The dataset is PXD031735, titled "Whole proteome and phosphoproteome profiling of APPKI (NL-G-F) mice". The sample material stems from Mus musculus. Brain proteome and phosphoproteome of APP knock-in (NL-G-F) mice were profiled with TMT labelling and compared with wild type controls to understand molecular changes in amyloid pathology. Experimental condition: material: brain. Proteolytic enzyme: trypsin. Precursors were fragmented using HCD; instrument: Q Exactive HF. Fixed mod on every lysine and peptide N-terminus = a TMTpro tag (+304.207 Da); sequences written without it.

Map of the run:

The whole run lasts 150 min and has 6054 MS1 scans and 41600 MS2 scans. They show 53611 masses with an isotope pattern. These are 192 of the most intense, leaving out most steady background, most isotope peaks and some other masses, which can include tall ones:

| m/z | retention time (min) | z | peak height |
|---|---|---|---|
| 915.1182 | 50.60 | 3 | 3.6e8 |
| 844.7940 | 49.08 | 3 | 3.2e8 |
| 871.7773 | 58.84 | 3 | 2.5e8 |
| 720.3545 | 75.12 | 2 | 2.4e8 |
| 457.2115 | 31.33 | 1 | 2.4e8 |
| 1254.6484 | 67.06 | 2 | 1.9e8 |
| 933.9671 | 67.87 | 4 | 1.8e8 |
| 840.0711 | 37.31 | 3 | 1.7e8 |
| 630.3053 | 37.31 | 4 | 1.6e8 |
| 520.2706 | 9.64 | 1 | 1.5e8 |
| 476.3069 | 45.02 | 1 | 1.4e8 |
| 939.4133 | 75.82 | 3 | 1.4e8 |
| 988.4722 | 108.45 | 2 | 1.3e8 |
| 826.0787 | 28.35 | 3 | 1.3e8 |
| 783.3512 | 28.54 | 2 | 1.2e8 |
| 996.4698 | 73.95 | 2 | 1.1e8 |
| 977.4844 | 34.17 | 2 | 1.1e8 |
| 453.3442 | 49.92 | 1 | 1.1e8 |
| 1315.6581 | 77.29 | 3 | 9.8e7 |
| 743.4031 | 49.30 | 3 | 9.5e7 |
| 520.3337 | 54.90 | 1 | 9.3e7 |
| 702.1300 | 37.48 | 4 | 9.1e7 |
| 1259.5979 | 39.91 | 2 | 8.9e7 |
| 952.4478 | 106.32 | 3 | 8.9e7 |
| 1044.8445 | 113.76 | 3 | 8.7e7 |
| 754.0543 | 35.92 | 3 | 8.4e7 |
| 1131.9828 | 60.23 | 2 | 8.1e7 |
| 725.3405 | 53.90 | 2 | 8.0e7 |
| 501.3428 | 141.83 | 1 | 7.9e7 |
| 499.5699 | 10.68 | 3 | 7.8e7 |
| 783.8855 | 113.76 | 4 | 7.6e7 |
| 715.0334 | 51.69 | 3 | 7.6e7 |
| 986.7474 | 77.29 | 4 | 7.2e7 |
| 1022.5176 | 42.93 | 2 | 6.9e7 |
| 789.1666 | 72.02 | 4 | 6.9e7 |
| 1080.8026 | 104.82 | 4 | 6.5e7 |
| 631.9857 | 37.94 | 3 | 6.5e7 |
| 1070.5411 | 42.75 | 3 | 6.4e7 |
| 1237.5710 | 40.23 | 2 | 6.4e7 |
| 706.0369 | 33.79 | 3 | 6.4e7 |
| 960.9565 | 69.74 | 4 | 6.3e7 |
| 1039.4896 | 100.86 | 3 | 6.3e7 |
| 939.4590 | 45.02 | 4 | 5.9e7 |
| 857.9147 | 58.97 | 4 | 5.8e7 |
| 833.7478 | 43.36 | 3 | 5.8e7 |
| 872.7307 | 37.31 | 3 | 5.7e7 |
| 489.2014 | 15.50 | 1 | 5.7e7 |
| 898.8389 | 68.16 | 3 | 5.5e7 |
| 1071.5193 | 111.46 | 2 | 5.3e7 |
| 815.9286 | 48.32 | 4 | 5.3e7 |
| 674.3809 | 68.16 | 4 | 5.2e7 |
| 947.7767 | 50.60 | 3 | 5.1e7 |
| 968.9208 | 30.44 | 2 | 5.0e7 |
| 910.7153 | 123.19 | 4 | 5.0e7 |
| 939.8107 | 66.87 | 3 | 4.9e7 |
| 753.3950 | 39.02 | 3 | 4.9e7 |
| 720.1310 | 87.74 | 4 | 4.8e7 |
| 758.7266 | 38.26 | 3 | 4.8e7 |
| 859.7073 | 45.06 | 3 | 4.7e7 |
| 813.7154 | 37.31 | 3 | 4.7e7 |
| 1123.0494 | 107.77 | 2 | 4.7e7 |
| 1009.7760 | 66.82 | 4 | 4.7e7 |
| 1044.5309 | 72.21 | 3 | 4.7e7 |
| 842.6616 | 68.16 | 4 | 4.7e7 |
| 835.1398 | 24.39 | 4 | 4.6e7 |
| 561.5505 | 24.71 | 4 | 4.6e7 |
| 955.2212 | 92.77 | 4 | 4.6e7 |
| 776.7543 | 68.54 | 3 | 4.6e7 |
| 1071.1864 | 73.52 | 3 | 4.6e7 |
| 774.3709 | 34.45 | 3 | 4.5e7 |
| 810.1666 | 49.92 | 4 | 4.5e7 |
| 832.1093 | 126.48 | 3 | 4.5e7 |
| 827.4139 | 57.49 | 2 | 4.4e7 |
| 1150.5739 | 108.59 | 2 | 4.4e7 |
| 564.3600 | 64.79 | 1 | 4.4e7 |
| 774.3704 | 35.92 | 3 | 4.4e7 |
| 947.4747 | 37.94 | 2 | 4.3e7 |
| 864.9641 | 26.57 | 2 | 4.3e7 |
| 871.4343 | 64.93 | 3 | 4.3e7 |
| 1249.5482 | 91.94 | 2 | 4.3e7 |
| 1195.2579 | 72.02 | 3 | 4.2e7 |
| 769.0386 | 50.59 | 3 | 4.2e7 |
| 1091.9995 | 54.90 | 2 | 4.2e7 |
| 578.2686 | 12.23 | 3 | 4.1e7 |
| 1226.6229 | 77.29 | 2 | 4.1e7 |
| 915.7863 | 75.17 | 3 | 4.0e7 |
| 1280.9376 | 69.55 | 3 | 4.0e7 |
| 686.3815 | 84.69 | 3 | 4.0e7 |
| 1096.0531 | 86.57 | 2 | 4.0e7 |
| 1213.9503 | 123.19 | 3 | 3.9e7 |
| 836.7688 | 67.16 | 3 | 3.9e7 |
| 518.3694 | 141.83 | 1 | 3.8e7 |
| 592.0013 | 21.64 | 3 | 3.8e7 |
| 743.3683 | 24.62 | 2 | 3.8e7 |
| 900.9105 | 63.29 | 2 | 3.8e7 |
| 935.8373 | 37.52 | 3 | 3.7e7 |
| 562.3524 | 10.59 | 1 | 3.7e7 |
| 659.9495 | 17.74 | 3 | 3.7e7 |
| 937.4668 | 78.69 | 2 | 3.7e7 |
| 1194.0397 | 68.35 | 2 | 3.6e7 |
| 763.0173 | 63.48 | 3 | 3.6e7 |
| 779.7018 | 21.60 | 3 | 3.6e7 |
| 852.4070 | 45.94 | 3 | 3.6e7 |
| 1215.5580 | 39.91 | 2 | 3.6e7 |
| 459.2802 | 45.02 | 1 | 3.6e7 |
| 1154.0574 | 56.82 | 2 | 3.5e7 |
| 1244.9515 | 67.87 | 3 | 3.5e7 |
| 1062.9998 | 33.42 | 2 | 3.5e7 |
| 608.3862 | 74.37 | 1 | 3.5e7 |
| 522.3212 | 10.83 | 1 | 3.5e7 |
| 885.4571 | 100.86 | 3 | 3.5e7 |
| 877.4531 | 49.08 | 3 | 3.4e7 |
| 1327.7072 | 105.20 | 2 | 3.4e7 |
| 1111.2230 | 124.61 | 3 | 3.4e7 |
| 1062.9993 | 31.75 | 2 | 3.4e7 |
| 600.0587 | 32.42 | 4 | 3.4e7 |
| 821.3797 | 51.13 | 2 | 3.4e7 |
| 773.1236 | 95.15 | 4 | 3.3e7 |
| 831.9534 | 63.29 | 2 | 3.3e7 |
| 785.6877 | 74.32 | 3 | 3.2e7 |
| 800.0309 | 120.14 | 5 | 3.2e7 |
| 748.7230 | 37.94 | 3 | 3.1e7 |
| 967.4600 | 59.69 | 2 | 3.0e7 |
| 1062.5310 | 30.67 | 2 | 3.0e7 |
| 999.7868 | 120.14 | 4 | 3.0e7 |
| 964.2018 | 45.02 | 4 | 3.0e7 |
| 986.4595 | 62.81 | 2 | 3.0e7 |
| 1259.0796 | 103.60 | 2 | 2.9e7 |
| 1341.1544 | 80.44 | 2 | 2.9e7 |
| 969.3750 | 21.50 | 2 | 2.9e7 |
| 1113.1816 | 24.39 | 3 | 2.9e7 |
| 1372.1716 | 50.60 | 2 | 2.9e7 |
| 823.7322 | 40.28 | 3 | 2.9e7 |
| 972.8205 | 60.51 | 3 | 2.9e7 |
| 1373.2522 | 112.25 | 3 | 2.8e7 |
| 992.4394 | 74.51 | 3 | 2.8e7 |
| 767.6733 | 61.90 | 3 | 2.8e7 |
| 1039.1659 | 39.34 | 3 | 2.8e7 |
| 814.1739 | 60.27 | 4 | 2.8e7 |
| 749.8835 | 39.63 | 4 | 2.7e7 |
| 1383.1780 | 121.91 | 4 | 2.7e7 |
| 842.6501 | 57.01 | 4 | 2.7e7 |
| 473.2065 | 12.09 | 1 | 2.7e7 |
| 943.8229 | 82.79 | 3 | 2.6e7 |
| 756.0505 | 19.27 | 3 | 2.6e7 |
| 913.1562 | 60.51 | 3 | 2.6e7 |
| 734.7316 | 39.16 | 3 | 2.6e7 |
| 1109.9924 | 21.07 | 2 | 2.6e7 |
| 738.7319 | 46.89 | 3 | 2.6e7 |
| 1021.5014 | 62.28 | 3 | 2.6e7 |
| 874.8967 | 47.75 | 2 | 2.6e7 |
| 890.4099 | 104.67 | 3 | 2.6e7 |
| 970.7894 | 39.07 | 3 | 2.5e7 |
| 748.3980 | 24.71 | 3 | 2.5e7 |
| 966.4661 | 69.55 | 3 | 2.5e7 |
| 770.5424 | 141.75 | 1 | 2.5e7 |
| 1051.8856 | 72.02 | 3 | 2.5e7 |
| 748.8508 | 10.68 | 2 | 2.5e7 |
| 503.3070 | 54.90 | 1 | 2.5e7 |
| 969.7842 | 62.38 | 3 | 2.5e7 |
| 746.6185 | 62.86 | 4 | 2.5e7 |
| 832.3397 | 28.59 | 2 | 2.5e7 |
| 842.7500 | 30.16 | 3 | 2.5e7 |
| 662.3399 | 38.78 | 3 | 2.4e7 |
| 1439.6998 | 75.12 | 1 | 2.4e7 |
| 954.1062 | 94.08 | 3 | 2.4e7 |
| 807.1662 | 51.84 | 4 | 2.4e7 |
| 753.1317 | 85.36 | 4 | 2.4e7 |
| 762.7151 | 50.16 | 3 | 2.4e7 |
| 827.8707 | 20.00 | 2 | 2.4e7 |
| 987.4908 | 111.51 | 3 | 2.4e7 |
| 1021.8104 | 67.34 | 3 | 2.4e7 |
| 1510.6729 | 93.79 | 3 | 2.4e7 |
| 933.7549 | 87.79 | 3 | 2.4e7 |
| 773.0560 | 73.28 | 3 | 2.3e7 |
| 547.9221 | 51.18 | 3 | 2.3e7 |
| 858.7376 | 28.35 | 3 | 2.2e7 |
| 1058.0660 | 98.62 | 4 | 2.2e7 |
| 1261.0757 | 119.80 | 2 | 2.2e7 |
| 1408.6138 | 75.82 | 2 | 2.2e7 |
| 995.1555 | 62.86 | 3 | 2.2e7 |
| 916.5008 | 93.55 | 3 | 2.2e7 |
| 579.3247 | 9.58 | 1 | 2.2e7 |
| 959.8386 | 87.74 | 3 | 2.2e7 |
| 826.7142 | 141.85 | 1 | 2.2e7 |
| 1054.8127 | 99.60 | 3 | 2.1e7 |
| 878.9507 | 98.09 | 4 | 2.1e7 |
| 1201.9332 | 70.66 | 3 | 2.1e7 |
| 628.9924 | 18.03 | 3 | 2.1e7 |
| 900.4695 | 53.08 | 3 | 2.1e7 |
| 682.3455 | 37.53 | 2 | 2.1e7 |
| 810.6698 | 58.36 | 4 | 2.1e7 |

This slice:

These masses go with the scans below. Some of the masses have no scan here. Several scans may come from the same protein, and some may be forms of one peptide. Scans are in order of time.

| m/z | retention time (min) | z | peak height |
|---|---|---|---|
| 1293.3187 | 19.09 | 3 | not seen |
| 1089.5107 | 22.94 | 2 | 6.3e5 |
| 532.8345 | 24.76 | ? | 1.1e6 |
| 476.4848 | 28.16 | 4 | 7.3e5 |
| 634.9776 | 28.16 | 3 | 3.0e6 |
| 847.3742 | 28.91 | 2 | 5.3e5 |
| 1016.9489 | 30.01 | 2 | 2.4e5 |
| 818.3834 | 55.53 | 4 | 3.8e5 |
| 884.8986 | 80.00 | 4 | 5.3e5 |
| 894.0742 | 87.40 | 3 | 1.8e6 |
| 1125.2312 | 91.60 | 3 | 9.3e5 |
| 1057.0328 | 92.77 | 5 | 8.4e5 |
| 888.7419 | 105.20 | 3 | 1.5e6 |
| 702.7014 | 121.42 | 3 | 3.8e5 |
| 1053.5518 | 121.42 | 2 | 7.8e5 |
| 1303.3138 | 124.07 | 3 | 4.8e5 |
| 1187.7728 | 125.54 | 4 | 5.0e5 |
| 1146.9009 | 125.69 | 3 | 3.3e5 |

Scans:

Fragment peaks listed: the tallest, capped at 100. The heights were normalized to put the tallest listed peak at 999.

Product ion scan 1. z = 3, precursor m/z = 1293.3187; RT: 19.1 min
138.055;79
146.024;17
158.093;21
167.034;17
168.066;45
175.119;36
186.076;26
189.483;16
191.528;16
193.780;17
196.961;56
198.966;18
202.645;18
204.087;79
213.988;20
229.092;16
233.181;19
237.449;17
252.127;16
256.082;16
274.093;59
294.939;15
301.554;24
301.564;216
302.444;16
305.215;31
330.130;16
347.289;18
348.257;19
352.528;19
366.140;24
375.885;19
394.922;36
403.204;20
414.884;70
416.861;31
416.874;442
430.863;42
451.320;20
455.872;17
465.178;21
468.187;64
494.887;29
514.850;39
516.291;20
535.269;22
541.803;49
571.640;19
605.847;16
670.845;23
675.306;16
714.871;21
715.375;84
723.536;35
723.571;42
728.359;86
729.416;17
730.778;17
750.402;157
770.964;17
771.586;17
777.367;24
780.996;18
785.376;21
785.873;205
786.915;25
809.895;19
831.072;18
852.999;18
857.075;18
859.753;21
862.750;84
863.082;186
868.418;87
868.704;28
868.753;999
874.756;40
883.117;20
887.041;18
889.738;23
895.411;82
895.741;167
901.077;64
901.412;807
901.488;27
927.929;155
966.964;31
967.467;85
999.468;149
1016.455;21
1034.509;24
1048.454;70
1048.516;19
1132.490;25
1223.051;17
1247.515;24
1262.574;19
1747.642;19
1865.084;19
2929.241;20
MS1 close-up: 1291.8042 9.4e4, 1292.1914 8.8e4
What each peak is: none made
Plausible peptides: no reliable match

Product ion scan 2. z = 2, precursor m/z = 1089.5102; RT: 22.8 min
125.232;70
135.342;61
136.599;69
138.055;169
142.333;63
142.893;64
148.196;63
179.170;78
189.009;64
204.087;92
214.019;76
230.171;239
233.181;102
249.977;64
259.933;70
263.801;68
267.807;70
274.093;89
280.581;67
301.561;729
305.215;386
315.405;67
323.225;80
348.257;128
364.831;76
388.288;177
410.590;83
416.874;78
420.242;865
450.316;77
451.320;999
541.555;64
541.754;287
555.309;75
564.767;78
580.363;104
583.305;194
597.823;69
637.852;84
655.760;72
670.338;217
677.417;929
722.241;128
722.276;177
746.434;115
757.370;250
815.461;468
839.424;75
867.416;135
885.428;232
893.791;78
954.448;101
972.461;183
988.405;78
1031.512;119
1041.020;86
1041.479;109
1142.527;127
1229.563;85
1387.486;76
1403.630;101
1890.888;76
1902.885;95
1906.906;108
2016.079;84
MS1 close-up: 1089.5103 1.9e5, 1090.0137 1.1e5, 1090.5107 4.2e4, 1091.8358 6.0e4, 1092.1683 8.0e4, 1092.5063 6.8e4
What each peak is: 451.320 (y1 +K), 580.363 (y2 +E), 677.417 (y3 +P), 420.242 (b1 +D), 583.305 (b2 +Y), 670.338 (b3 +S), 757.370 (b4 +S), 885.428 (b5 +Q), 972.461 (b6 +S), 746.434 (y4-H3PO4), 867.416 (b5-H2O), 954.448 (b6-H2O), 1041.479 (b7-H2O), 1142.527 (b8-H2O), 1229.563 (b9-H2O), 1403.630 (b11-H3PO4), 555.309 (a2), 305.215 (cleaved tag)
Plausible peptides:
1. DYSSQSSTSSS[Phospho]PEK: leaning
2. DYSSQSS[Phospho]TSSSPEK: doubtful
3. DYSSQSSTSS[Phospho]SPEK: doubtful
4. DYSSQSSTS[Phospho]SSPEK: doubtful
The doubt is over which residue is modified.
Protein: 480-kDa ankyrinG (Ank3, W6PPR4)

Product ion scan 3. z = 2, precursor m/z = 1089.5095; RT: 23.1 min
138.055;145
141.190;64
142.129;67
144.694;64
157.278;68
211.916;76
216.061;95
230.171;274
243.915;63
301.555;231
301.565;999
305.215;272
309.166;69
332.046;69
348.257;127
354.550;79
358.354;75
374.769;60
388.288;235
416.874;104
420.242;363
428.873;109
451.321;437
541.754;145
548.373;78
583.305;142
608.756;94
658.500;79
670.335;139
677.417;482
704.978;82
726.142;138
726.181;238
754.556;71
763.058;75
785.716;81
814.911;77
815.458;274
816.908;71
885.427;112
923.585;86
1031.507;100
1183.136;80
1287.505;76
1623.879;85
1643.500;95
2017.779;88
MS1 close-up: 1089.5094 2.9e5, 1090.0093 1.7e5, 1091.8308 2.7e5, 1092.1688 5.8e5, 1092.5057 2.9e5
What each peak is: 451.321 (y1 +K), 677.417 (y3 +PE), 420.242 (b1 +D), 583.305 (b2 +Y), 670.335 (b3 +S), 885.427 (b5 +SQ), 305.215 (cleaved tag)
Plausible peptides:
1. DYSSQSSTSSS[Phospho]PEK: tentative
2. DYSSQSS[Phospho]TSSSPEK: doubtful
3. DYSSQS[Phospho]STSSSPEK: doubtful
4. DYSSQSSTS[Phospho]SSPEK: doubtful
The doubt is over which residue is modified.
Protein: 480-kDa ankyrinG (Ank3, W6PPR4), if the peptide is right

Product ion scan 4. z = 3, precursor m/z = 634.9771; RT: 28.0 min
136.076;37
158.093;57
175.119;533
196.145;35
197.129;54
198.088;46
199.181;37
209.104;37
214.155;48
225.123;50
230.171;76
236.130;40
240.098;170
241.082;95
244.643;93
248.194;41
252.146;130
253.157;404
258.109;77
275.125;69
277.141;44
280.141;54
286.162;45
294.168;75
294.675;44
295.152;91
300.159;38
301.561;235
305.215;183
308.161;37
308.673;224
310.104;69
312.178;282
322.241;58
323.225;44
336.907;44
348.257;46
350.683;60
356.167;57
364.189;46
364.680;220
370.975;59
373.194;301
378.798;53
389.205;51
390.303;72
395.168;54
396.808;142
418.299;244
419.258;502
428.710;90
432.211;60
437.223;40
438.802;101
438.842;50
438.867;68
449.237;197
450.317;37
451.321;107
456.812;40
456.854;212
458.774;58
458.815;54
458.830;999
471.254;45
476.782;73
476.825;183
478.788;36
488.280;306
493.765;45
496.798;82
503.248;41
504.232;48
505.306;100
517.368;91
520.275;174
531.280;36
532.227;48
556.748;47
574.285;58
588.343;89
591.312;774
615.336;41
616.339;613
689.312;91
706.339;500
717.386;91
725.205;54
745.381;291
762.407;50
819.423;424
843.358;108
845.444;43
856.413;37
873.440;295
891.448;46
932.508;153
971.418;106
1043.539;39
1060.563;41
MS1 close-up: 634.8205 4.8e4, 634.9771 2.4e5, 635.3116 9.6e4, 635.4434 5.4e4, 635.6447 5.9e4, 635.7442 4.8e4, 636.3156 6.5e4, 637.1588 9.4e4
What each peak is: 175.119 (y1 +R), 312.178 (y2 +H), 449.237 (y3 +H), 225.123 (y3^2), 520.275 (y4 +A), 591.312 (y5 +A), 706.339 (y6 +D), 819.423 (y7 +L), 932.508 (y8 +L), 1060.563 (y9 +Q), 419.258 (b1 +N), 843.358 (b4 +S[Phospho]QE), 971.418 (b5 +Q), 158.093 (y1-NH3), 294.168 (y2-H2O), 295.152 (y2-NH3), 432.211 (y3-NH3), 503.248 (y4-NH3), 574.285 (y5-NH3), 689.312 (y6-NH3), 1043.539 (y9-NH3), 488.280 (b2-H3PO4), 616.339 (b3-H3PO4), 745.381 (b4-H3PO4), 873.440 (b5-H3PO4), 209.104 (internal AH), 240.098 (internal QE-H2O), 258.109 (internal QE), 275.125 (internal HH), 280.141 (internal AAH), 395.168 (internal DAAH), 305.215 (cleaved tag)
Plausible peptides:
1. NS[Phospho]QEQLLDAAHHR: confident
Protein: Bridge-like lipid transfer protein family member 1 (Bltp1, A2AAE1)

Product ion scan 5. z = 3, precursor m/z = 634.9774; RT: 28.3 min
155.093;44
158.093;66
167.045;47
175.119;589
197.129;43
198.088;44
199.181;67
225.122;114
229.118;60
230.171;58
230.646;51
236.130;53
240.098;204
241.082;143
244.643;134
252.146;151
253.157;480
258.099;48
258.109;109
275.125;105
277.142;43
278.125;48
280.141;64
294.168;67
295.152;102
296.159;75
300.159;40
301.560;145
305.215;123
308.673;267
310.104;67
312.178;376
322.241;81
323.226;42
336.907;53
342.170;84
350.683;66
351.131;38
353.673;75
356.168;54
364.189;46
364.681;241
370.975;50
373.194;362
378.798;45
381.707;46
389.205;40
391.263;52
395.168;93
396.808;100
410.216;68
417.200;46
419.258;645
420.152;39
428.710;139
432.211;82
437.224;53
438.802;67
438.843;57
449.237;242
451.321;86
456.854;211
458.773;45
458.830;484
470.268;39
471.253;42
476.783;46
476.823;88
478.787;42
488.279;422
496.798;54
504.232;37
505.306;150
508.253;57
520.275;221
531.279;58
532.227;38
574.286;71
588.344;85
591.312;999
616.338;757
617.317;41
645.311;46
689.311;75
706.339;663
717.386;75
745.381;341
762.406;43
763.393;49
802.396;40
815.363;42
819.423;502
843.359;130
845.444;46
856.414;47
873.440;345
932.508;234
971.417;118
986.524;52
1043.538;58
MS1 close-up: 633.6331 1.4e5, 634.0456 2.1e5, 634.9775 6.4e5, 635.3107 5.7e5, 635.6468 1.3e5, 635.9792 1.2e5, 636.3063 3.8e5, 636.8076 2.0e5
Same precursor as scan 4 and at about the same time. Recurring here: scan 4's y2, y3, y3^2, y4, y5, y6, y7 and y8.
What each peak is: 175.119 (y1 +R), 312.178 (y2 +H), 449.237 (y3 +H), 225.122 (y3^2), 520.275 (y4 +A), 591.312 (y5 +A), 296.159 (y5^2), 706.339 (y6 +D), 353.673 (y6^2), 819.423 (y7 +L), 410.216 (y7^2), 932.508 (y8 +L), 419.258 (b1 +N), 843.359 (b4 +S[Phospho]QE), 971.417 (b5 +Q), 158.093 (y1-NH3), 294.168 (y2-H2O), 295.152 (y2-NH3), 432.211 (y3-NH3), 574.286 (y5-NH3), 689.311 (y6-NH3), 802.396 (y7-NH3), 1043.538 (y9-NH3), 488.279 (b2-H3PO4), 616.338 (b3-H3PO4), 745.381 (b4-H3PO4), 873.440 (b5-H3PO4), 986.524 (b6-H3PO4), 391.263 (a1), 815.363 (a4), 229.118 (internal LD), 240.098 (internal QE-H2O), 258.109 (internal QE), 275.125 (internal HH), 280.141 (internal AAH), 395.168 (internal DAAH), 417.200 (internal AAHH), 305.215 (cleaved tag)
Plausible peptides:
1. NS[Phospho]QEQLLDAAHHR: confident
Protein: Bridge-like lipid transfer protein family member 1 (Bltp1, A2AAE1)

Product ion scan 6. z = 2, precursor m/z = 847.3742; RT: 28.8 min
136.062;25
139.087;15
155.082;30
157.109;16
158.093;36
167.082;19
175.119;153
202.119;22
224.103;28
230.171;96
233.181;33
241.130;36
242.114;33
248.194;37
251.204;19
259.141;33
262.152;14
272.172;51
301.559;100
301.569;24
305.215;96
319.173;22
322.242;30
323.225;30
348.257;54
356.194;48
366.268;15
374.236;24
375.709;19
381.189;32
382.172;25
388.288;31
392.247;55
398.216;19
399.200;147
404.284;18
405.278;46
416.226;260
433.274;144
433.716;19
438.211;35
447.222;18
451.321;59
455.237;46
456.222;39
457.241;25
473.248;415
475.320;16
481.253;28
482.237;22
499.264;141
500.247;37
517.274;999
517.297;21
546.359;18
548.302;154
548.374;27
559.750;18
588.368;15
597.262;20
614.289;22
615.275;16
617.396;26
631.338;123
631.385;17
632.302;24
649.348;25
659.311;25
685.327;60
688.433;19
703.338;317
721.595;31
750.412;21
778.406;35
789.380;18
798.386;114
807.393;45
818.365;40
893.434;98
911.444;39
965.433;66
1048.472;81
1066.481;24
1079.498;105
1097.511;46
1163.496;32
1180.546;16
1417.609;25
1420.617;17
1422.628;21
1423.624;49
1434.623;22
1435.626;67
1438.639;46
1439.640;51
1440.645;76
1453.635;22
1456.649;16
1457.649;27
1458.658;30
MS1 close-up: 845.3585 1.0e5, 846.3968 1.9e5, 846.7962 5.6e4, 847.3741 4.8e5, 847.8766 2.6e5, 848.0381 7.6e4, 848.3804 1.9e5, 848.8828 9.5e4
What each peak is: 175.119 (y1 +R), 262.152 (y2 +S), 319.173 (y3 +G), 416.226 (y4 +P), 517.274 (y5 +T), 632.302 (y6 +D), 703.338 (y7 +A), 818.365 (y8 +D), 965.433 (y9 +F), 433.274 (b1 +Q), 548.302 (b2 +D), 157.109 (y1-H2O), 158.093 (y1-NH3), 398.216 (y4-H2O), 399.200 (y4-NH3), 499.264 (y5-H2O), 500.247 (y5-NH3), 614.289 (y6-H2O), 615.275 (y6-NH3), 685.327 (y7-H2O), 1048.472 (y10-H3PO4), 1163.496 (y11-H3PO4), 631.338 (b3-H3PO4), 778.406 (b4-H3PO4), 893.434 (b5-H3PO4), 1079.498 (b7-H3PO4), 1180.546 (b8-H3PO4), 405.278 (a1), 798.386 (p-H3PO4^2), 155.082 (internal PG), 224.103 (internal PGS-H2O), 242.114 (internal PGS), 305.215 (cleaved tag)
Plausible peptides:
1. QDT[Phospho]FDADTPGSR: confident
Protein: Voltage-dependent L-type calcium channel subunit beta-1 (Cacnb1, Q8R3Z5)

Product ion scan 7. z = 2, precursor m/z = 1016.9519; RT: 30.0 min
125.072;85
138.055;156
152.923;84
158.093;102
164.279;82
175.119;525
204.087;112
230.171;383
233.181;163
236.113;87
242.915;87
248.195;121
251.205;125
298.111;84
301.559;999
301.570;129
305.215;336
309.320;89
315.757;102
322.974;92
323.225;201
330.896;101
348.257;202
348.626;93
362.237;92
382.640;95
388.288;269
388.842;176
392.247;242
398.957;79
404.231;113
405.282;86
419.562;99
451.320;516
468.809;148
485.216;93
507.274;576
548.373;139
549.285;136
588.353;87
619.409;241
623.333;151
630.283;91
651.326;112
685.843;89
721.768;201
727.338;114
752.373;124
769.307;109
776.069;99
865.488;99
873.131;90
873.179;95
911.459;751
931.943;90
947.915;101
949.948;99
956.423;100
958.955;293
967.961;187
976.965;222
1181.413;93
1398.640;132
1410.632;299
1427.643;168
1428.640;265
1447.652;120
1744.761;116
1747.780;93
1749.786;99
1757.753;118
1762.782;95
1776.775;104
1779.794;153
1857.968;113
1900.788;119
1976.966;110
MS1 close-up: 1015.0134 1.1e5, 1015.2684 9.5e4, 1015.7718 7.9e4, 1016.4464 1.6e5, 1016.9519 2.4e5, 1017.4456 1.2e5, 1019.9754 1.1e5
What each peak is: 175.119 (y1 +R), 911.459 (y8), 392.247 (b1 +S), 507.274 (b2 +D), 651.326 (b4 +GS), 752.373 (b5 +T), 158.093 (y1-NH3), 404.231 (y3-NH3), 1427.643 (y14-H3PO4), 623.333 (a4), 305.215 (cleaved tag), 1428.640 (y14-H3PO4 isotope)
Plausible peptides:
1. SDGSTS[Phospho]SDTTSNSFVR as its M+1 isotope: tentative
2. SDGSTSS[Phospho]DTTSNSFVR as its M+1 isotope: doubtful
The doubt is over which residue is modified.
Protein: Voltage-dependent L-type calcium channel subunit beta-1 (Cacnb1, Q8R3Z5) (or a close relative), if the peptide is right

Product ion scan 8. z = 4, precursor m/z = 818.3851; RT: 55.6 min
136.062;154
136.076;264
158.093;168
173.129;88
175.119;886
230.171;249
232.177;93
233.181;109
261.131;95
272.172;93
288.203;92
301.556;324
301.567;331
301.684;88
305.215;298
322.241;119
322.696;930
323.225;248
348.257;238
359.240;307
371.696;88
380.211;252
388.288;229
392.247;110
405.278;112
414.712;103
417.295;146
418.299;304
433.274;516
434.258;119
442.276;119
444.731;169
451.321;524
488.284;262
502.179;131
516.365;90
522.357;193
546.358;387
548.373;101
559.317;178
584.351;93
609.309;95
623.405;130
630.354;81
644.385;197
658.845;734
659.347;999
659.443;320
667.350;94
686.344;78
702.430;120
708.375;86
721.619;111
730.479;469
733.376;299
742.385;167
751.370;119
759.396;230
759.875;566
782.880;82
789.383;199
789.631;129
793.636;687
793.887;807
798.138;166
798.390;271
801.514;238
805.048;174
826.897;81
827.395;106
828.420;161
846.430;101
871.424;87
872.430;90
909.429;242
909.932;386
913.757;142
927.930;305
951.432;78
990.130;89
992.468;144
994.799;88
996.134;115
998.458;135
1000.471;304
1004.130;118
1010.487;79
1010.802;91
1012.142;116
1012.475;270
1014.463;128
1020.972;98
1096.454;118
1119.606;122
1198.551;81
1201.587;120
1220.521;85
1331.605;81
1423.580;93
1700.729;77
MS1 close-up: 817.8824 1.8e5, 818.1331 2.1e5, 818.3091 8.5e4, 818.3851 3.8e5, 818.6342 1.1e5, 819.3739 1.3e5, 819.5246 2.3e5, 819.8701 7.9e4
What each peak is: 175.119 (y1 +R), 288.203 (y2 +L), 359.240 (y3 +A), 488.284 (y4 +E), 644.385 (y5 +R), 322.696 (y5^2), 380.211 (y6^2 +D), 444.731 (y7^2 +E), 609.309 (y10^2 +SLE), 658.845 (y11^2 +V), 759.875 (y13^2 +SD), 909.429 (y16^2 +PSD), 433.274 (b1 +Q), 158.093 (y1-NH3), 742.385 (y6-NH3), 371.696 (y6-NH3^2), 1000.471 (y8-NH3), 559.317 (b3-H3PO4), 630.354 (b4-H3PO4), 846.430 (b6-H3PO4), 826.897 (b13-H3PO4^2), 927.930 (b15-H3PO4^2), 1020.972 (b17-H3PO4^2), 405.278 (a1), 502.179 (internal PSDSD), 136.076 (imm(Y)), 305.215 (cleaved tag), 659.347 (y11^2 isotope), 827.395 (b13-H3PO4^2 isotope), 909.932 (y16^2 isotope)
Plausible peptides:
1. QGS[Phospho]AESYTSRPSDSDVSLEEDREALR as its M+2 isotope: confident
Protein: Voltage-dependent L-type calcium channel subunit beta-1 (Cacnb1, Q8R3Z5)

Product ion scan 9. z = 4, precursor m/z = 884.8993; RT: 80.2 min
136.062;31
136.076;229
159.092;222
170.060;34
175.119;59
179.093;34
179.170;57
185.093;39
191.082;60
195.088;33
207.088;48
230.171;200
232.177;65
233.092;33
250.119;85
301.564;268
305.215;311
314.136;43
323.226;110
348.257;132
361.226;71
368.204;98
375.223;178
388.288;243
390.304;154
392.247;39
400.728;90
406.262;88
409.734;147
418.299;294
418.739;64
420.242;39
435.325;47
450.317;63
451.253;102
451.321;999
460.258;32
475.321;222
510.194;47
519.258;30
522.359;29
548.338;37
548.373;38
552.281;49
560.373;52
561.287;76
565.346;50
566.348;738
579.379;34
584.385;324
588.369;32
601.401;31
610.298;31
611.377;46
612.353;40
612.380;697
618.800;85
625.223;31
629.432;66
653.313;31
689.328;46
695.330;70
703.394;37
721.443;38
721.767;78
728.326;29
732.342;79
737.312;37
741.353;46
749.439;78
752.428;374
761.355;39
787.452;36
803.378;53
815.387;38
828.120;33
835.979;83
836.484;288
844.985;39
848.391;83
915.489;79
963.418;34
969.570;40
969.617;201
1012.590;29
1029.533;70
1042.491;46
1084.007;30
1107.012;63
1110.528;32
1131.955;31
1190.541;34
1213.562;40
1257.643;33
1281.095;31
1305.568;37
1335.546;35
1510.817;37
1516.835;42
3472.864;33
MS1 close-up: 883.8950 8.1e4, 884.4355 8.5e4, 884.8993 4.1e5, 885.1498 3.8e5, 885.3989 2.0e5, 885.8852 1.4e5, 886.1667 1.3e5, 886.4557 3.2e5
What each peak is: 451.321 (y1 +K), 566.348 (y2 +D), 752.428 (y3 +W), 915.489 (y4 +Y), 1029.533 (y5 +N), 1257.643 (y7 +EV), 653.313 (y12^3), 418.299 (b1 +I), 475.321 (b2 +G), 612.380 (b3 +H), 749.439 (b4 +H), 375.223 (b4^2), 418.739 (b5^2 +S), 548.338 (y2-H2O), 368.204 (y3-NH3^2), 1110.528 (y16-H3PO4^2), 409.734 (b5-H2O^2), 460.258 (b6-H3PO4^2), 561.287 (b8-H3PO4^2), 618.800 (b9-H3PO4^2), 741.353 (b12-H3PO4^2), 1131.955 (b17-NH3^2), 390.304 (a1), 584.385 (a3), 721.443 (a4), 195.088 (internal GH), 136.076 (imm(Y)), 159.092 (imm(W)), 305.215 (cleaved tag)
Plausible peptides:
1. IGHHST[Phospho]SDDSSAYRS[Phospho]VDEVNYWDK: tentative
2. IGHHS[Phospho]TSDDSSAYRS[Phospho]VDEVNYWDK: doubtful
3. IGHHSTS[Phospho]DDSSAYRS[Phospho]VDEVNYWDK: doubtful
The doubt is over which residue is modified.
Protein: 2-oxoisovalerate dehydrogenase subunit alpha, mitochondrial (Bckdha, P50136), if the peptide is right

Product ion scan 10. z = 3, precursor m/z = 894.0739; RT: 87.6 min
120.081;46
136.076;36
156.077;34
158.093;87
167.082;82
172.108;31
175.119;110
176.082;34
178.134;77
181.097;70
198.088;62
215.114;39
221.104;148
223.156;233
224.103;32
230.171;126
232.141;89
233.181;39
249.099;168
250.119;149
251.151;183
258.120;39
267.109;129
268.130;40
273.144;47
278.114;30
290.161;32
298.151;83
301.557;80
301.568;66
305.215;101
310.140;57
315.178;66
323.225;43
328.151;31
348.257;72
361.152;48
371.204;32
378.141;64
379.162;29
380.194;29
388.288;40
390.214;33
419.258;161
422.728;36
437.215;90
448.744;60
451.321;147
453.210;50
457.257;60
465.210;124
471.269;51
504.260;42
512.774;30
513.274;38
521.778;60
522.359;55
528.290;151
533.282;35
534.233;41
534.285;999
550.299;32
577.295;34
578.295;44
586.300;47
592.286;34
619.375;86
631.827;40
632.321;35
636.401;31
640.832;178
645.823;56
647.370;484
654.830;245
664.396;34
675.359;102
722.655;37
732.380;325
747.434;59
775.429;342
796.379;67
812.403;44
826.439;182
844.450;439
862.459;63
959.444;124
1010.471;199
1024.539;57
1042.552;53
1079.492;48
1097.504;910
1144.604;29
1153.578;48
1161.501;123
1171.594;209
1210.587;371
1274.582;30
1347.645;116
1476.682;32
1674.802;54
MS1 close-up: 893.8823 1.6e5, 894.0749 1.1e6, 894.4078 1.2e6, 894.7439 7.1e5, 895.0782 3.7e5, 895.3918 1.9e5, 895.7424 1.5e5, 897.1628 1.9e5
What each peak is: 175.119 (y1 +R), 232.141 (y2 +G), 592.286 (y6), 796.379 (y8 +GF), 959.444 (y9 +Y), 1161.501 (y11 +SD), 1274.582 (y12 +I), 419.258 (b1 +N), 534.285 (b2 +D), 647.370 (b3 +L), 775.429 (b4 +Q), 158.093 (y1-NH3), 215.114 (y2-NH3), 315.178 (y3-CH4SO), 471.269 (y5-CH4SO), 528.290 (y6-CH4SO), 675.359 (y7-CH4SO), 732.380 (y8-CH4SO), 1010.471 (y10-CH4SO), 1097.504 (y11-CH4SO), 1210.587 (y12-CH4SO), 1347.645 (y13-CH4SO), 1476.682 (y14-CH4SO), 844.450 (b5-H3PO4), 1042.552 (b7-H3PO4), 1171.594 (b8-H3PO4), 654.830 (b9-H3PO4^2), 812.403 (b12-H3PO4^2), 619.375 (a3), 747.434 (a4), 310.140 (internal PTE-H2O), 328.151 (internal PTE), 361.152 (internal GGVM[Oxidation]), 380.194 (internal EHI), 453.210 (internal HISD), 465.210 (internal PTEH), 578.295 (internal PTEHI), 120.081 (imm(F)), 136.076 (imm(Y)), 305.215 (cleaved tag)
Plausible peptides:
1. NDLQS[Phospho]PTEHISDYGFGGVM[Oxidation]GR: leaning
2. NDLQSPT[Phospho]EHISDYGFGGVM[Oxidation]GR: doubtful
The doubt is over which residue is modified.
Protein: SLIT-ROBO Rho GTPase-activating protein 3 (Srgap3, Q812A2)

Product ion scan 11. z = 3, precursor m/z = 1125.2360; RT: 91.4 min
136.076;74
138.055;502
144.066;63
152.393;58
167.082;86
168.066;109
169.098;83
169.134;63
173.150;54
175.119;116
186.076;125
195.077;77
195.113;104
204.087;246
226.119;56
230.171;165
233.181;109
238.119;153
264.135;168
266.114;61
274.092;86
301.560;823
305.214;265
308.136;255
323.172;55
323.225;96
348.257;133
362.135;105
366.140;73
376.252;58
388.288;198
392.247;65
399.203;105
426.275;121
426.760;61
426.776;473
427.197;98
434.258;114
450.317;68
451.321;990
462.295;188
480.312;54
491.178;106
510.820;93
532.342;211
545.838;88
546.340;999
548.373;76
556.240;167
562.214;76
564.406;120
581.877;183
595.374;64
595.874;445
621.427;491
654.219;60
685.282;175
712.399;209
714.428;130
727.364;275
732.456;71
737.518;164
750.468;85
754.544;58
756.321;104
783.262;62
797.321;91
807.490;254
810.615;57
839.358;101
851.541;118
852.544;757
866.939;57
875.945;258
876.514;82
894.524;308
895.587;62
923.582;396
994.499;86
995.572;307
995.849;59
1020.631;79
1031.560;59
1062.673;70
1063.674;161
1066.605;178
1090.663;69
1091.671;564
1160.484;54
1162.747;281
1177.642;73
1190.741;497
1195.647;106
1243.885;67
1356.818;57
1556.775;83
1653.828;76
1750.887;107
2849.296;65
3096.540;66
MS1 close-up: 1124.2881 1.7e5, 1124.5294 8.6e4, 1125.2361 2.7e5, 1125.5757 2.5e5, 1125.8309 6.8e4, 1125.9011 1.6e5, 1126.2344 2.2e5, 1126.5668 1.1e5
What each peak is: 451.321 (y1 +K), 564.406 (y2 +L), 621.427 (y3 +G), 750.468 (y4 +E), 807.490 (y5 +G), 894.524 (y6 +S), 995.572 (y7 +T), 1066.605 (y8 +A), 1195.647 (y9 +E), 737.518 (b1 +K), 852.544 (b2 +D), 426.776 (b2^2), 923.582 (b3 +A), 462.295 (b3^2), 1020.631 (b4 +P), 510.820 (b4^2), 1091.671 (b5 +A), 546.340 (b5^2), 1190.741 (b6 +V), 595.874 (b6^2), 732.456 (y4-H2O), 876.514 (y6-H2O), 1177.642 (y9-H2O), 1556.775 (y12-H3PO4), 1653.828 (y13-H3PO4), 1750.887 (y14-H3PO4), 875.945 (y14-H3PO4^2), 1356.818 (b8-H3PO4), 714.428 (b9-H3PO4^2), 895.587 (a3), 1063.674 (a5), 1162.747 (a6), 169.098 (internal AP), 195.113 (internal PP), 654.219 (internal PPS[Phospho]YE), 783.262 (internal PPS[Phospho]YEE), 136.076 (imm(Y)), 305.214 (cleaved tag)
Plausible peptides:
1. KDAPAVPS[Phospho]APPS[Phospho]YEEATSGEGLK: confident
Protein: Protein lifeguard 2 (Faim2, Q8K097)

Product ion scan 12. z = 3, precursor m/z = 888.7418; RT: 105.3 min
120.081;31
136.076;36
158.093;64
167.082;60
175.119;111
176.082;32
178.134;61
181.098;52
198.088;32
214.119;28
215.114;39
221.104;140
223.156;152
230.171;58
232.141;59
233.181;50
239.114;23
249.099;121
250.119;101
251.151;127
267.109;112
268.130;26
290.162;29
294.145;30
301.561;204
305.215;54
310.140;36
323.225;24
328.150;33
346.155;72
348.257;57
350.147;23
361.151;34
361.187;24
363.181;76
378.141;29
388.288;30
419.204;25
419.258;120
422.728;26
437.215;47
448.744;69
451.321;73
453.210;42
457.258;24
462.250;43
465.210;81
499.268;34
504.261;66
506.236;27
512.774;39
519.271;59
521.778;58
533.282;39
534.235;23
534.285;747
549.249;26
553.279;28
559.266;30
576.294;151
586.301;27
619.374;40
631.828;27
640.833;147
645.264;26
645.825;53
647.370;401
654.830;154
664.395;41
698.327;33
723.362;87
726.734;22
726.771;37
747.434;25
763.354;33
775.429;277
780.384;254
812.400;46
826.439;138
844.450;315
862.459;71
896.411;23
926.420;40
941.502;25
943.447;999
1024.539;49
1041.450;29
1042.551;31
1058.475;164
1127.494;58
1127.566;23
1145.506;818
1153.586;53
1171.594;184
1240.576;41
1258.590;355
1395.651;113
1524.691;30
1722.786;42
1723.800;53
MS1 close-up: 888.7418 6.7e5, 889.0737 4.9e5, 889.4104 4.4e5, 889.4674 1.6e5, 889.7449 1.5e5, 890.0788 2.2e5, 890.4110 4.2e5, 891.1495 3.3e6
What each peak is: 175.119 (y1 +R), 232.141 (y2 +G), 363.181 (y3 +M), 462.250 (y4 +V), 519.271 (y5 +G), 576.294 (y6 +G), 723.362 (y7 +F), 780.384 (y8 +G), 943.447 (y9 +Y), 1058.475 (y10 +D), 1145.506 (y11 +S), 1258.590 (y12 +I), 1395.651 (y13 +H), 698.327 (y13^2), 1524.691 (y14 +E), 1722.786 (y16 +PT), 419.258 (b1 +N), 534.285 (b2 +D), 647.370 (b3 +L), 775.429 (b4 +Q), 158.093 (y1-NH3), 215.114 (y2-NH3), 346.155 (y3-NH3), 559.266 (y6-NH3), 763.354 (y8-NH3), 926.420 (y9-NH3), 1041.450 (y10-NH3), 1127.494 (y11-H2O), 1240.576 (y12-H2O), 896.411 (y17-H3PO4^2), 844.450 (b5-H3PO4), 941.502 (b6-H3PO4), 1042.551 (b7-H3PO4), 1171.594 (b8-H3PO4), 654.830 (b9-H3PO4^2), 812.400 (b12-H3PO4^2), 619.374 (a3), 747.434 (a4), 214.119 (internal GGV), 223.156 (internal HI-CO), 239.114 (internal EH-CO), 249.099 (internal EH-H2O), 251.151 (internal HI), 267.109 (internal EH), 310.140 (internal PTE-H2O), 328.150 (internal PTE), 361.187 (internal FGGV), 453.210 (internal HISD), 465.210 (internal PTEH), 120.081 (imm(F)), 136.076 (imm(Y)), 305.215 (cleaved tag), 1723.800 (y16 isotope)
Plausible peptides:
1. NDLQS[Phospho]PTEHISDYGFGGVMGR: confident
Protein: SLIT-ROBO Rho GTPase-activating protein 3 (Srgap3, Q812A2)

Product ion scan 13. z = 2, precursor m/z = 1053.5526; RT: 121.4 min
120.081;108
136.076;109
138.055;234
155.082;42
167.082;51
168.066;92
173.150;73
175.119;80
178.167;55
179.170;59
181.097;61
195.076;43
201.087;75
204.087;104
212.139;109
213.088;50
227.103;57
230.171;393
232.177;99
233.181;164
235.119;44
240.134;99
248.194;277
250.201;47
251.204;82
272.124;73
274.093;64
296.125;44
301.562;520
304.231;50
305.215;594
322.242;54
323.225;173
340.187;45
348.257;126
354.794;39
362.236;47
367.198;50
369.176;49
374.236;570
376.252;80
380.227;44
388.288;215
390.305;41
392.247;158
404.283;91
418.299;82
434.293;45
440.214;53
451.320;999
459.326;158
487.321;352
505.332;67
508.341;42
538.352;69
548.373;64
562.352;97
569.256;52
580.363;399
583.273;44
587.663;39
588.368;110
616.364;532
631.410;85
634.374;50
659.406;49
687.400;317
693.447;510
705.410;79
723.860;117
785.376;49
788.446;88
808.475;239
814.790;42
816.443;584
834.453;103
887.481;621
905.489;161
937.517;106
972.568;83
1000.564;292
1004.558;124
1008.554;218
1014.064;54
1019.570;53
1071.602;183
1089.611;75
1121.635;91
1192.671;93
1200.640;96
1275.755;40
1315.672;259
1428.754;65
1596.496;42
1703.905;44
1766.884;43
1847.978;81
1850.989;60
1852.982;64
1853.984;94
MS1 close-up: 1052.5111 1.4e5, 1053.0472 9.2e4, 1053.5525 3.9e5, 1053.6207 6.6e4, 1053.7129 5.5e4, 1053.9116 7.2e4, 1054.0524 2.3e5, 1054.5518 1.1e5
What each peak is: 451.320 (y1 +K), 580.363 (y2 +E), 693.447 (y3 +I), 808.475 (y4 +D), 937.517 (y5 +E), 1008.554 (y6 +A), 1121.635 (y7 +L), 1192.671 (y8 +A), 785.376 (b4), 434.293 (y1-NH3), 562.352 (y2-H2O), 487.321 (b2-H3PO4), 616.364 (b3-H3PO4), 687.400 (b4-H3PO4), 816.443 (b5-H3PO4), 887.481 (b6-H3PO4), 1000.564 (b7-H3PO4), 1071.602 (b8-H3PO4), 1200.640 (b9-H3PO4), 1315.672 (b10-H3PO4), 1428.754 (b11-H3PO4), 1004.558 (p-H3PO4^2), 201.087 (internal EA), 272.124 (internal AEA), 305.215 (cleaved tag)
Plausible peptides:
1. S[Phospho]LEAEALAEDIEK: confident
Protein: SLIT-ROBO Rho GTPase-activating protein 3 (Srgap3, Q812A2)

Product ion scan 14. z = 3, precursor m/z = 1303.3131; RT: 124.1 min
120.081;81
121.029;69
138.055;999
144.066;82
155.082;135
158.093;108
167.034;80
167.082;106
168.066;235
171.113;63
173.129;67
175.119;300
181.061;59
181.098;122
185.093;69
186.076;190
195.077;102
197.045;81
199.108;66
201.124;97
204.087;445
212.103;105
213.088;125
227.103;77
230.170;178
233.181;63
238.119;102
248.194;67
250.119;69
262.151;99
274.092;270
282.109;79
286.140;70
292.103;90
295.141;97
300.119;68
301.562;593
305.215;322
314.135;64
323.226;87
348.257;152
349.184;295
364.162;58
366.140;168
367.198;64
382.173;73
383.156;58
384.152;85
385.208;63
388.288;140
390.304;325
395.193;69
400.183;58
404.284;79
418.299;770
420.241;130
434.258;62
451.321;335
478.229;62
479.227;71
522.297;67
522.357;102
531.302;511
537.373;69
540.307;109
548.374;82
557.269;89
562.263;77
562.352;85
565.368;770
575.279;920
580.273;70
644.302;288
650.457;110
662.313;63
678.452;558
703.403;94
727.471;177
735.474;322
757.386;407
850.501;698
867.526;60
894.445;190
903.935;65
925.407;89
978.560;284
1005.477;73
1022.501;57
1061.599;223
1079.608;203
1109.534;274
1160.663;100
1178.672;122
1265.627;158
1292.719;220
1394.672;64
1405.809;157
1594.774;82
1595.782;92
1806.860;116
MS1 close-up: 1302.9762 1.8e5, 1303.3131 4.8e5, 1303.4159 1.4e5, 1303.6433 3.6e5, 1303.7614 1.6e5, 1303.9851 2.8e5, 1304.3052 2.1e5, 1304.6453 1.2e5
What each peak is: 175.119 (y1 +R), 262.151 (y2 +S), 349.184 (y3 +S), 478.229 (y4 +E), 575.279 (y5 +P), 418.299 (b1 +L), 565.368 (b2 +F), 678.452 (b3 +L), 735.474 (b4 +G), 850.501 (b5 +D), 978.560 (b6 +Q), 1079.608 (b7 +T), 1178.672 (b8 +V), 1292.719 (b9 +N), 1405.809 (b10 +L), 158.093 (y1-NH3), 557.269 (y5-H2O), 644.302 (y6-H3PO4), 757.386 (y7-H3PO4), 894.445 (y8-H3PO4), 1022.501 (y9-H3PO4), 1109.534 (y10-H3PO4), 1265.627 (y12-H3PO4), 1394.672 (y13-H3PO4), 1594.774 (y15-H3PO4), 1806.860 (y17-H3PO4), 903.935 (y17-H3PO4^2), 1061.599 (b7-H2O), 1160.663 (b8-H2O), 390.304 (a1), 537.373 (a2), 650.457 (a3), 155.082 (internal GP), 171.113 (internal LG), 173.129 (internal TV-CO), 181.098 (internal PT-H2O), 185.093 (internal PD-CO), 199.108 (internal PT), 201.124 (internal TV), 212.103 (internal GPG), 213.088 (internal PD), 227.103 (internal PE), 282.109 (internal PDS-H2O), 286.140 (internal LGD), 300.119 (internal PDS), 314.135 (internal TPD), 120.081 (imm(F)), 305.215 (cleaved tag), 1595.782 (y15-H3PO4 isotope)
Plausible peptides:
1. LFLGDQTVNLPTSGPGTPDSIEGVSQHLS[Phospho]PESSR as its M+1 isotope: confident
Protein: Bridge-like lipid transfer protein family member 1 (Bltp1, A2AAE1)

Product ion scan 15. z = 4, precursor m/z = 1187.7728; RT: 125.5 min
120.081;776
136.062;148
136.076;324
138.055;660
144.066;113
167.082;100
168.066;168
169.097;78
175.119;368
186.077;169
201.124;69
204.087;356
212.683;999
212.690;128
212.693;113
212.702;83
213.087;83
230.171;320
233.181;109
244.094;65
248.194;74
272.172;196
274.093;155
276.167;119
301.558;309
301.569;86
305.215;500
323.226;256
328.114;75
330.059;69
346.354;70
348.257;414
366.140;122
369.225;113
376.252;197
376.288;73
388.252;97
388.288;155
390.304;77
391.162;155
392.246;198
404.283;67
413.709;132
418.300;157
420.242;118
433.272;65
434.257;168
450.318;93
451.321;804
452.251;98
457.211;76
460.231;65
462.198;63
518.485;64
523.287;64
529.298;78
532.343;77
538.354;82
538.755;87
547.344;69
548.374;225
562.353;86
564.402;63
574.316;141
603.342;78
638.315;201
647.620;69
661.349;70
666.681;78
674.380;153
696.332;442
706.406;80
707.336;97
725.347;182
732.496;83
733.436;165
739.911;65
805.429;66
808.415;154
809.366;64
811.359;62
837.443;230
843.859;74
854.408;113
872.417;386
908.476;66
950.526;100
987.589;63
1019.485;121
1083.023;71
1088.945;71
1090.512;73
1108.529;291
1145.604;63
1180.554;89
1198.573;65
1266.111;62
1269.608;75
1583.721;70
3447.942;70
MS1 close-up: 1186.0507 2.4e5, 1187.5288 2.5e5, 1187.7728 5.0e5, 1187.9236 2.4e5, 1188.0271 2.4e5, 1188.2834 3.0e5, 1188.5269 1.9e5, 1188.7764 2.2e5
What each peak is: 175.119 (y1 +R), 276.167 (y2 +T), 696.332 (y6), 811.359 (y7 +D), 1108.529 (y10 +PLS), 452.251 (b1 +M[Oxidation]), 523.287 (b2 +A), 638.315 (b3 +D), 725.347 (b4 +S), 872.417 (b5 +F), 1019.485 (b6 +F), 1090.512 (y10-H2O), 805.429 (y12-H3PO4^2), 574.316 (b3-CH4SO), 661.349 (b4-CH4SO), 707.336 (b4-H2O), 808.415 (b5-CH4SO), 1198.573 (b9-CH4SO), 1269.608 (b10-CH4SO), 244.094 (internal GAD), 328.114 (internal PDD), 391.162 (internal FGAD), 120.081 (imm(F)), 305.215 (cleaved tag)
Plausible peptides:
1. M[Oxidation]ADSFFGADAILES[Phospho]PDDFSQHDQDKS[Phospho]PLSDSGFETR as its M+1 isotope: tentative
2. M[Oxidation]ADSFFGADAILESPDDFS[Phospho]QHDQDKS[Phospho]PLSDSGFETR as its M+1 isotope: doubtful
3. M[Oxidation]ADSFFGADAILES[Phospho]PDDFSQ[Deamidated]HDQDKS[Phospho]PLSDSGFETR: doubtful
4. M[Oxidation]ADSFFGADAILES[Phospho]PDDFSQHDQ[Deamidated]DKS[Phospho]PLSDSGFETR: doubtful
Protein: 480-kDa ankyrinG (Ank3, W6PPR4)

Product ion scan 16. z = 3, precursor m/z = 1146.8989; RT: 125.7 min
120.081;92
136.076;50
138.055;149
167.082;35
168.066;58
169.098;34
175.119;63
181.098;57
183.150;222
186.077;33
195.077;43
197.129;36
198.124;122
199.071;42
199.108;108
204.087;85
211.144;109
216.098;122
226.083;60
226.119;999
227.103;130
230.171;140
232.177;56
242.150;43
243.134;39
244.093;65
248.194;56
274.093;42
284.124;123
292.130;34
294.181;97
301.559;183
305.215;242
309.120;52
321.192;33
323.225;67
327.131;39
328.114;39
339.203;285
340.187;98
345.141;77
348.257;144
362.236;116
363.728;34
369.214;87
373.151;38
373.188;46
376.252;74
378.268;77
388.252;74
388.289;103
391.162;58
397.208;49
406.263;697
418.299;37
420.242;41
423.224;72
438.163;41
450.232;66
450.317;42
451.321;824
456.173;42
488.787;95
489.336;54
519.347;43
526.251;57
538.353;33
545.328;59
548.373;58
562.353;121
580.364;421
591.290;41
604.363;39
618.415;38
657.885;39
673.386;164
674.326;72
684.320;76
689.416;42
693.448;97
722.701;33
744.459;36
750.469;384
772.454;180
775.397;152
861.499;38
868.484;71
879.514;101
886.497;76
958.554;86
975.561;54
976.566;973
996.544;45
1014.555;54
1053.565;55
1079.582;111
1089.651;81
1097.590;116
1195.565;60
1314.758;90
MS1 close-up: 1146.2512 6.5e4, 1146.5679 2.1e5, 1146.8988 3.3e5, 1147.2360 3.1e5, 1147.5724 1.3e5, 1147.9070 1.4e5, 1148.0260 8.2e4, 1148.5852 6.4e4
What each peak is: 451.321 (y1 +K), 580.364 (y2 +E), 693.448 (y3 +L), 750.469 (y4 +G), 879.514 (y5 +E), 976.566 (y6 +P), 488.787 (y6^2), 1089.651 (y7 +L), 545.328 (y7^2), 1314.758 (y9 +PQ), 657.885 (y9^2), 406.263 (b1 +T), 604.363 (b3 +PT), 562.353 (y2-H2O), 861.499 (y5-H2O), 958.554 (y6-H2O), 673.386 (b4-H3PO4), 772.454 (b5-H3PO4), 886.497 (b6-H3PO4), 1014.555 (b7-H3PO4), 1195.565 (b8-H3PO4), 378.268 (a1), 181.098 (internal PT-H2O), 183.150 (internal PI-CO), 198.124 (internal PQ-CO), 199.108 (internal PT), 211.144 (internal PI), 216.098 (internal TN), 226.083 (internal NE-H2O), 226.119 (internal PQ), 227.103 (internal PE), 242.150 (internal QL), 243.134 (internal IE), 244.093 (internal NE), 284.124 (internal PEG), 327.131 (internal ETN-H2O), 339.203 (internal PQL), 340.187 (internal PIE), 345.141 (internal ETN), 373.151 (internal NEF-H2O), 373.188 (internal FPQ), 391.162 (internal NEF), 397.208 (internal LPEG), 526.251 (internal PEGLE), 684.320 (internal PIETNE), 120.081 (imm(F)), 305.215 (cleaved tag)
Plausible peptides:
1. TPTS[Phospho]VNQT[Phospho]PIETNEFPQLPEGLEK as its M+1 isotope: fairly confident
2. TPT[Phospho]SVNQT[Phospho]PIETNEFPQLPEGLEK as its M+1 isotope: doubtful
The doubt is over which residue is modified.
Protein: Bridge-like lipid transfer protein family member 1 (Bltp1, A2AAE1)

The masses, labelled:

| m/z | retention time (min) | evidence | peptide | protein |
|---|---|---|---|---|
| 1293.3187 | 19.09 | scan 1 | no label | - |
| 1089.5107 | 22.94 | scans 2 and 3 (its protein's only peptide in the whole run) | DYSSQSSTSSS[Phospho]PEK (site uncertain) | Ank3 (rests on one peptide) |
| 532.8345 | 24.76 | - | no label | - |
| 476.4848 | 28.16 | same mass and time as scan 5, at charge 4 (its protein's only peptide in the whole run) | NS[Phospho]QEQLLDAAHHR | Bltp1 (rests on one peptide) |
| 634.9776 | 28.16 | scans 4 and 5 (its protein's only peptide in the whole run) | NS[Phospho]QEQLLDAAHHR | Bltp1 (rests on one peptide) |
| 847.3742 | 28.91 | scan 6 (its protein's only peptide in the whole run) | QDT[Phospho]FDADTPGSR | Cacnb1 (rests on one peptide) |
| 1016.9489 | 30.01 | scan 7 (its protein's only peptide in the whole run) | SDGSTS[Phospho]SDTTSNSFVR as its M+1 isotope (only a guess) | Cacnb1 (or a close relative), if the peptide is right (rests on one peptide) |
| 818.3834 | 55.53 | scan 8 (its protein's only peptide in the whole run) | QGS[Phospho]AESYTSRPSDSDVSLEEDREALR as its M+2 isotope | Cacnb1 (rests on one peptide) |
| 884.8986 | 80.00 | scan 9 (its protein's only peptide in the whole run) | IGHHST[Phospho]SDDSSAYRS[Phospho]VDEVNYWDK (uncertain) | Bckdha, if the peptide is right (rests on one peptide) |
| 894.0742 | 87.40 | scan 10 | NDLQS[Phospho]PTEHISDYGFGGVM[Oxidation]GR (site uncertain) | Srgap3 |
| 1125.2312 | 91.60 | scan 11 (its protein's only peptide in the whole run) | KDAPAVPS[Phospho]APPS[Phospho]YEEATSGEGLK | Faim2 (rests on one peptide) |
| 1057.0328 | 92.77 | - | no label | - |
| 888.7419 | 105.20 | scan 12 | NDLQS[Phospho]PTEHISDYGFGGVMGR | Srgap3 |
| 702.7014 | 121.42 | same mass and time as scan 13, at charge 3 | S[Phospho]LEAEALAEDIEK | Srgap3 |
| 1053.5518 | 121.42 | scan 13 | S[Phospho]LEAEALAEDIEK | Srgap3 |
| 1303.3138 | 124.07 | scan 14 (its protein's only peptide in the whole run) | LFLGDQTVNLPTSGPGTPDSIEGVSQHLS[Phospho]PESSR as its M+1 isotope | Bltp1 (rests on one peptide) |
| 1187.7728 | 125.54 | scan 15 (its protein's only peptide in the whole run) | M[Oxidation]ADSFFGADAILES[Phospho]PDDFSQHDQDKS[Phospho]PLSDSGFETR as its M+1 isotope (modification uncertain) | Ank3 (rests on one peptide) |
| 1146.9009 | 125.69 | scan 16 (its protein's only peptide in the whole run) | TPTS[Phospho]VNQT[Phospho]PIETNEFPQLPEGLEK as its M+1 isotope (site uncertain) | Bltp1 (rests on one peptide) |

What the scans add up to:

- Scans 2 and 15: 2 peptides of 480-kDa ankyrinG (Ank3, W6PPR4). These scans cover residues 2088-2123 and 2610-2623 of its 4332 residues. Scan 3 may belong here too.
- Scans 4, 5, 14 and 16: 3 peptides of Bridge-like lipid transfer protein family member 1 (Bltp1, A2AAE1). These scans cover residues 2950-2973, 4280-4313 and 4612-4624 of its 5005 residues.
- Scans 6 and 8: 2 peptides of Voltage-dependent L-type calcium channel subunit beta-1 (Cacnb1, Q8R3Z5). These scans cover residues 57-82 and 497-508 of its 597 residues. Scan 7 may belong here too.
- Scans 10, 12 and 13: 2 peptides of SLIT-ROBO Rho GTPase-activating protein 3 (Srgap3, Q812A2). These scans cover residues 833-853 and 954-966 of its 1099 residues.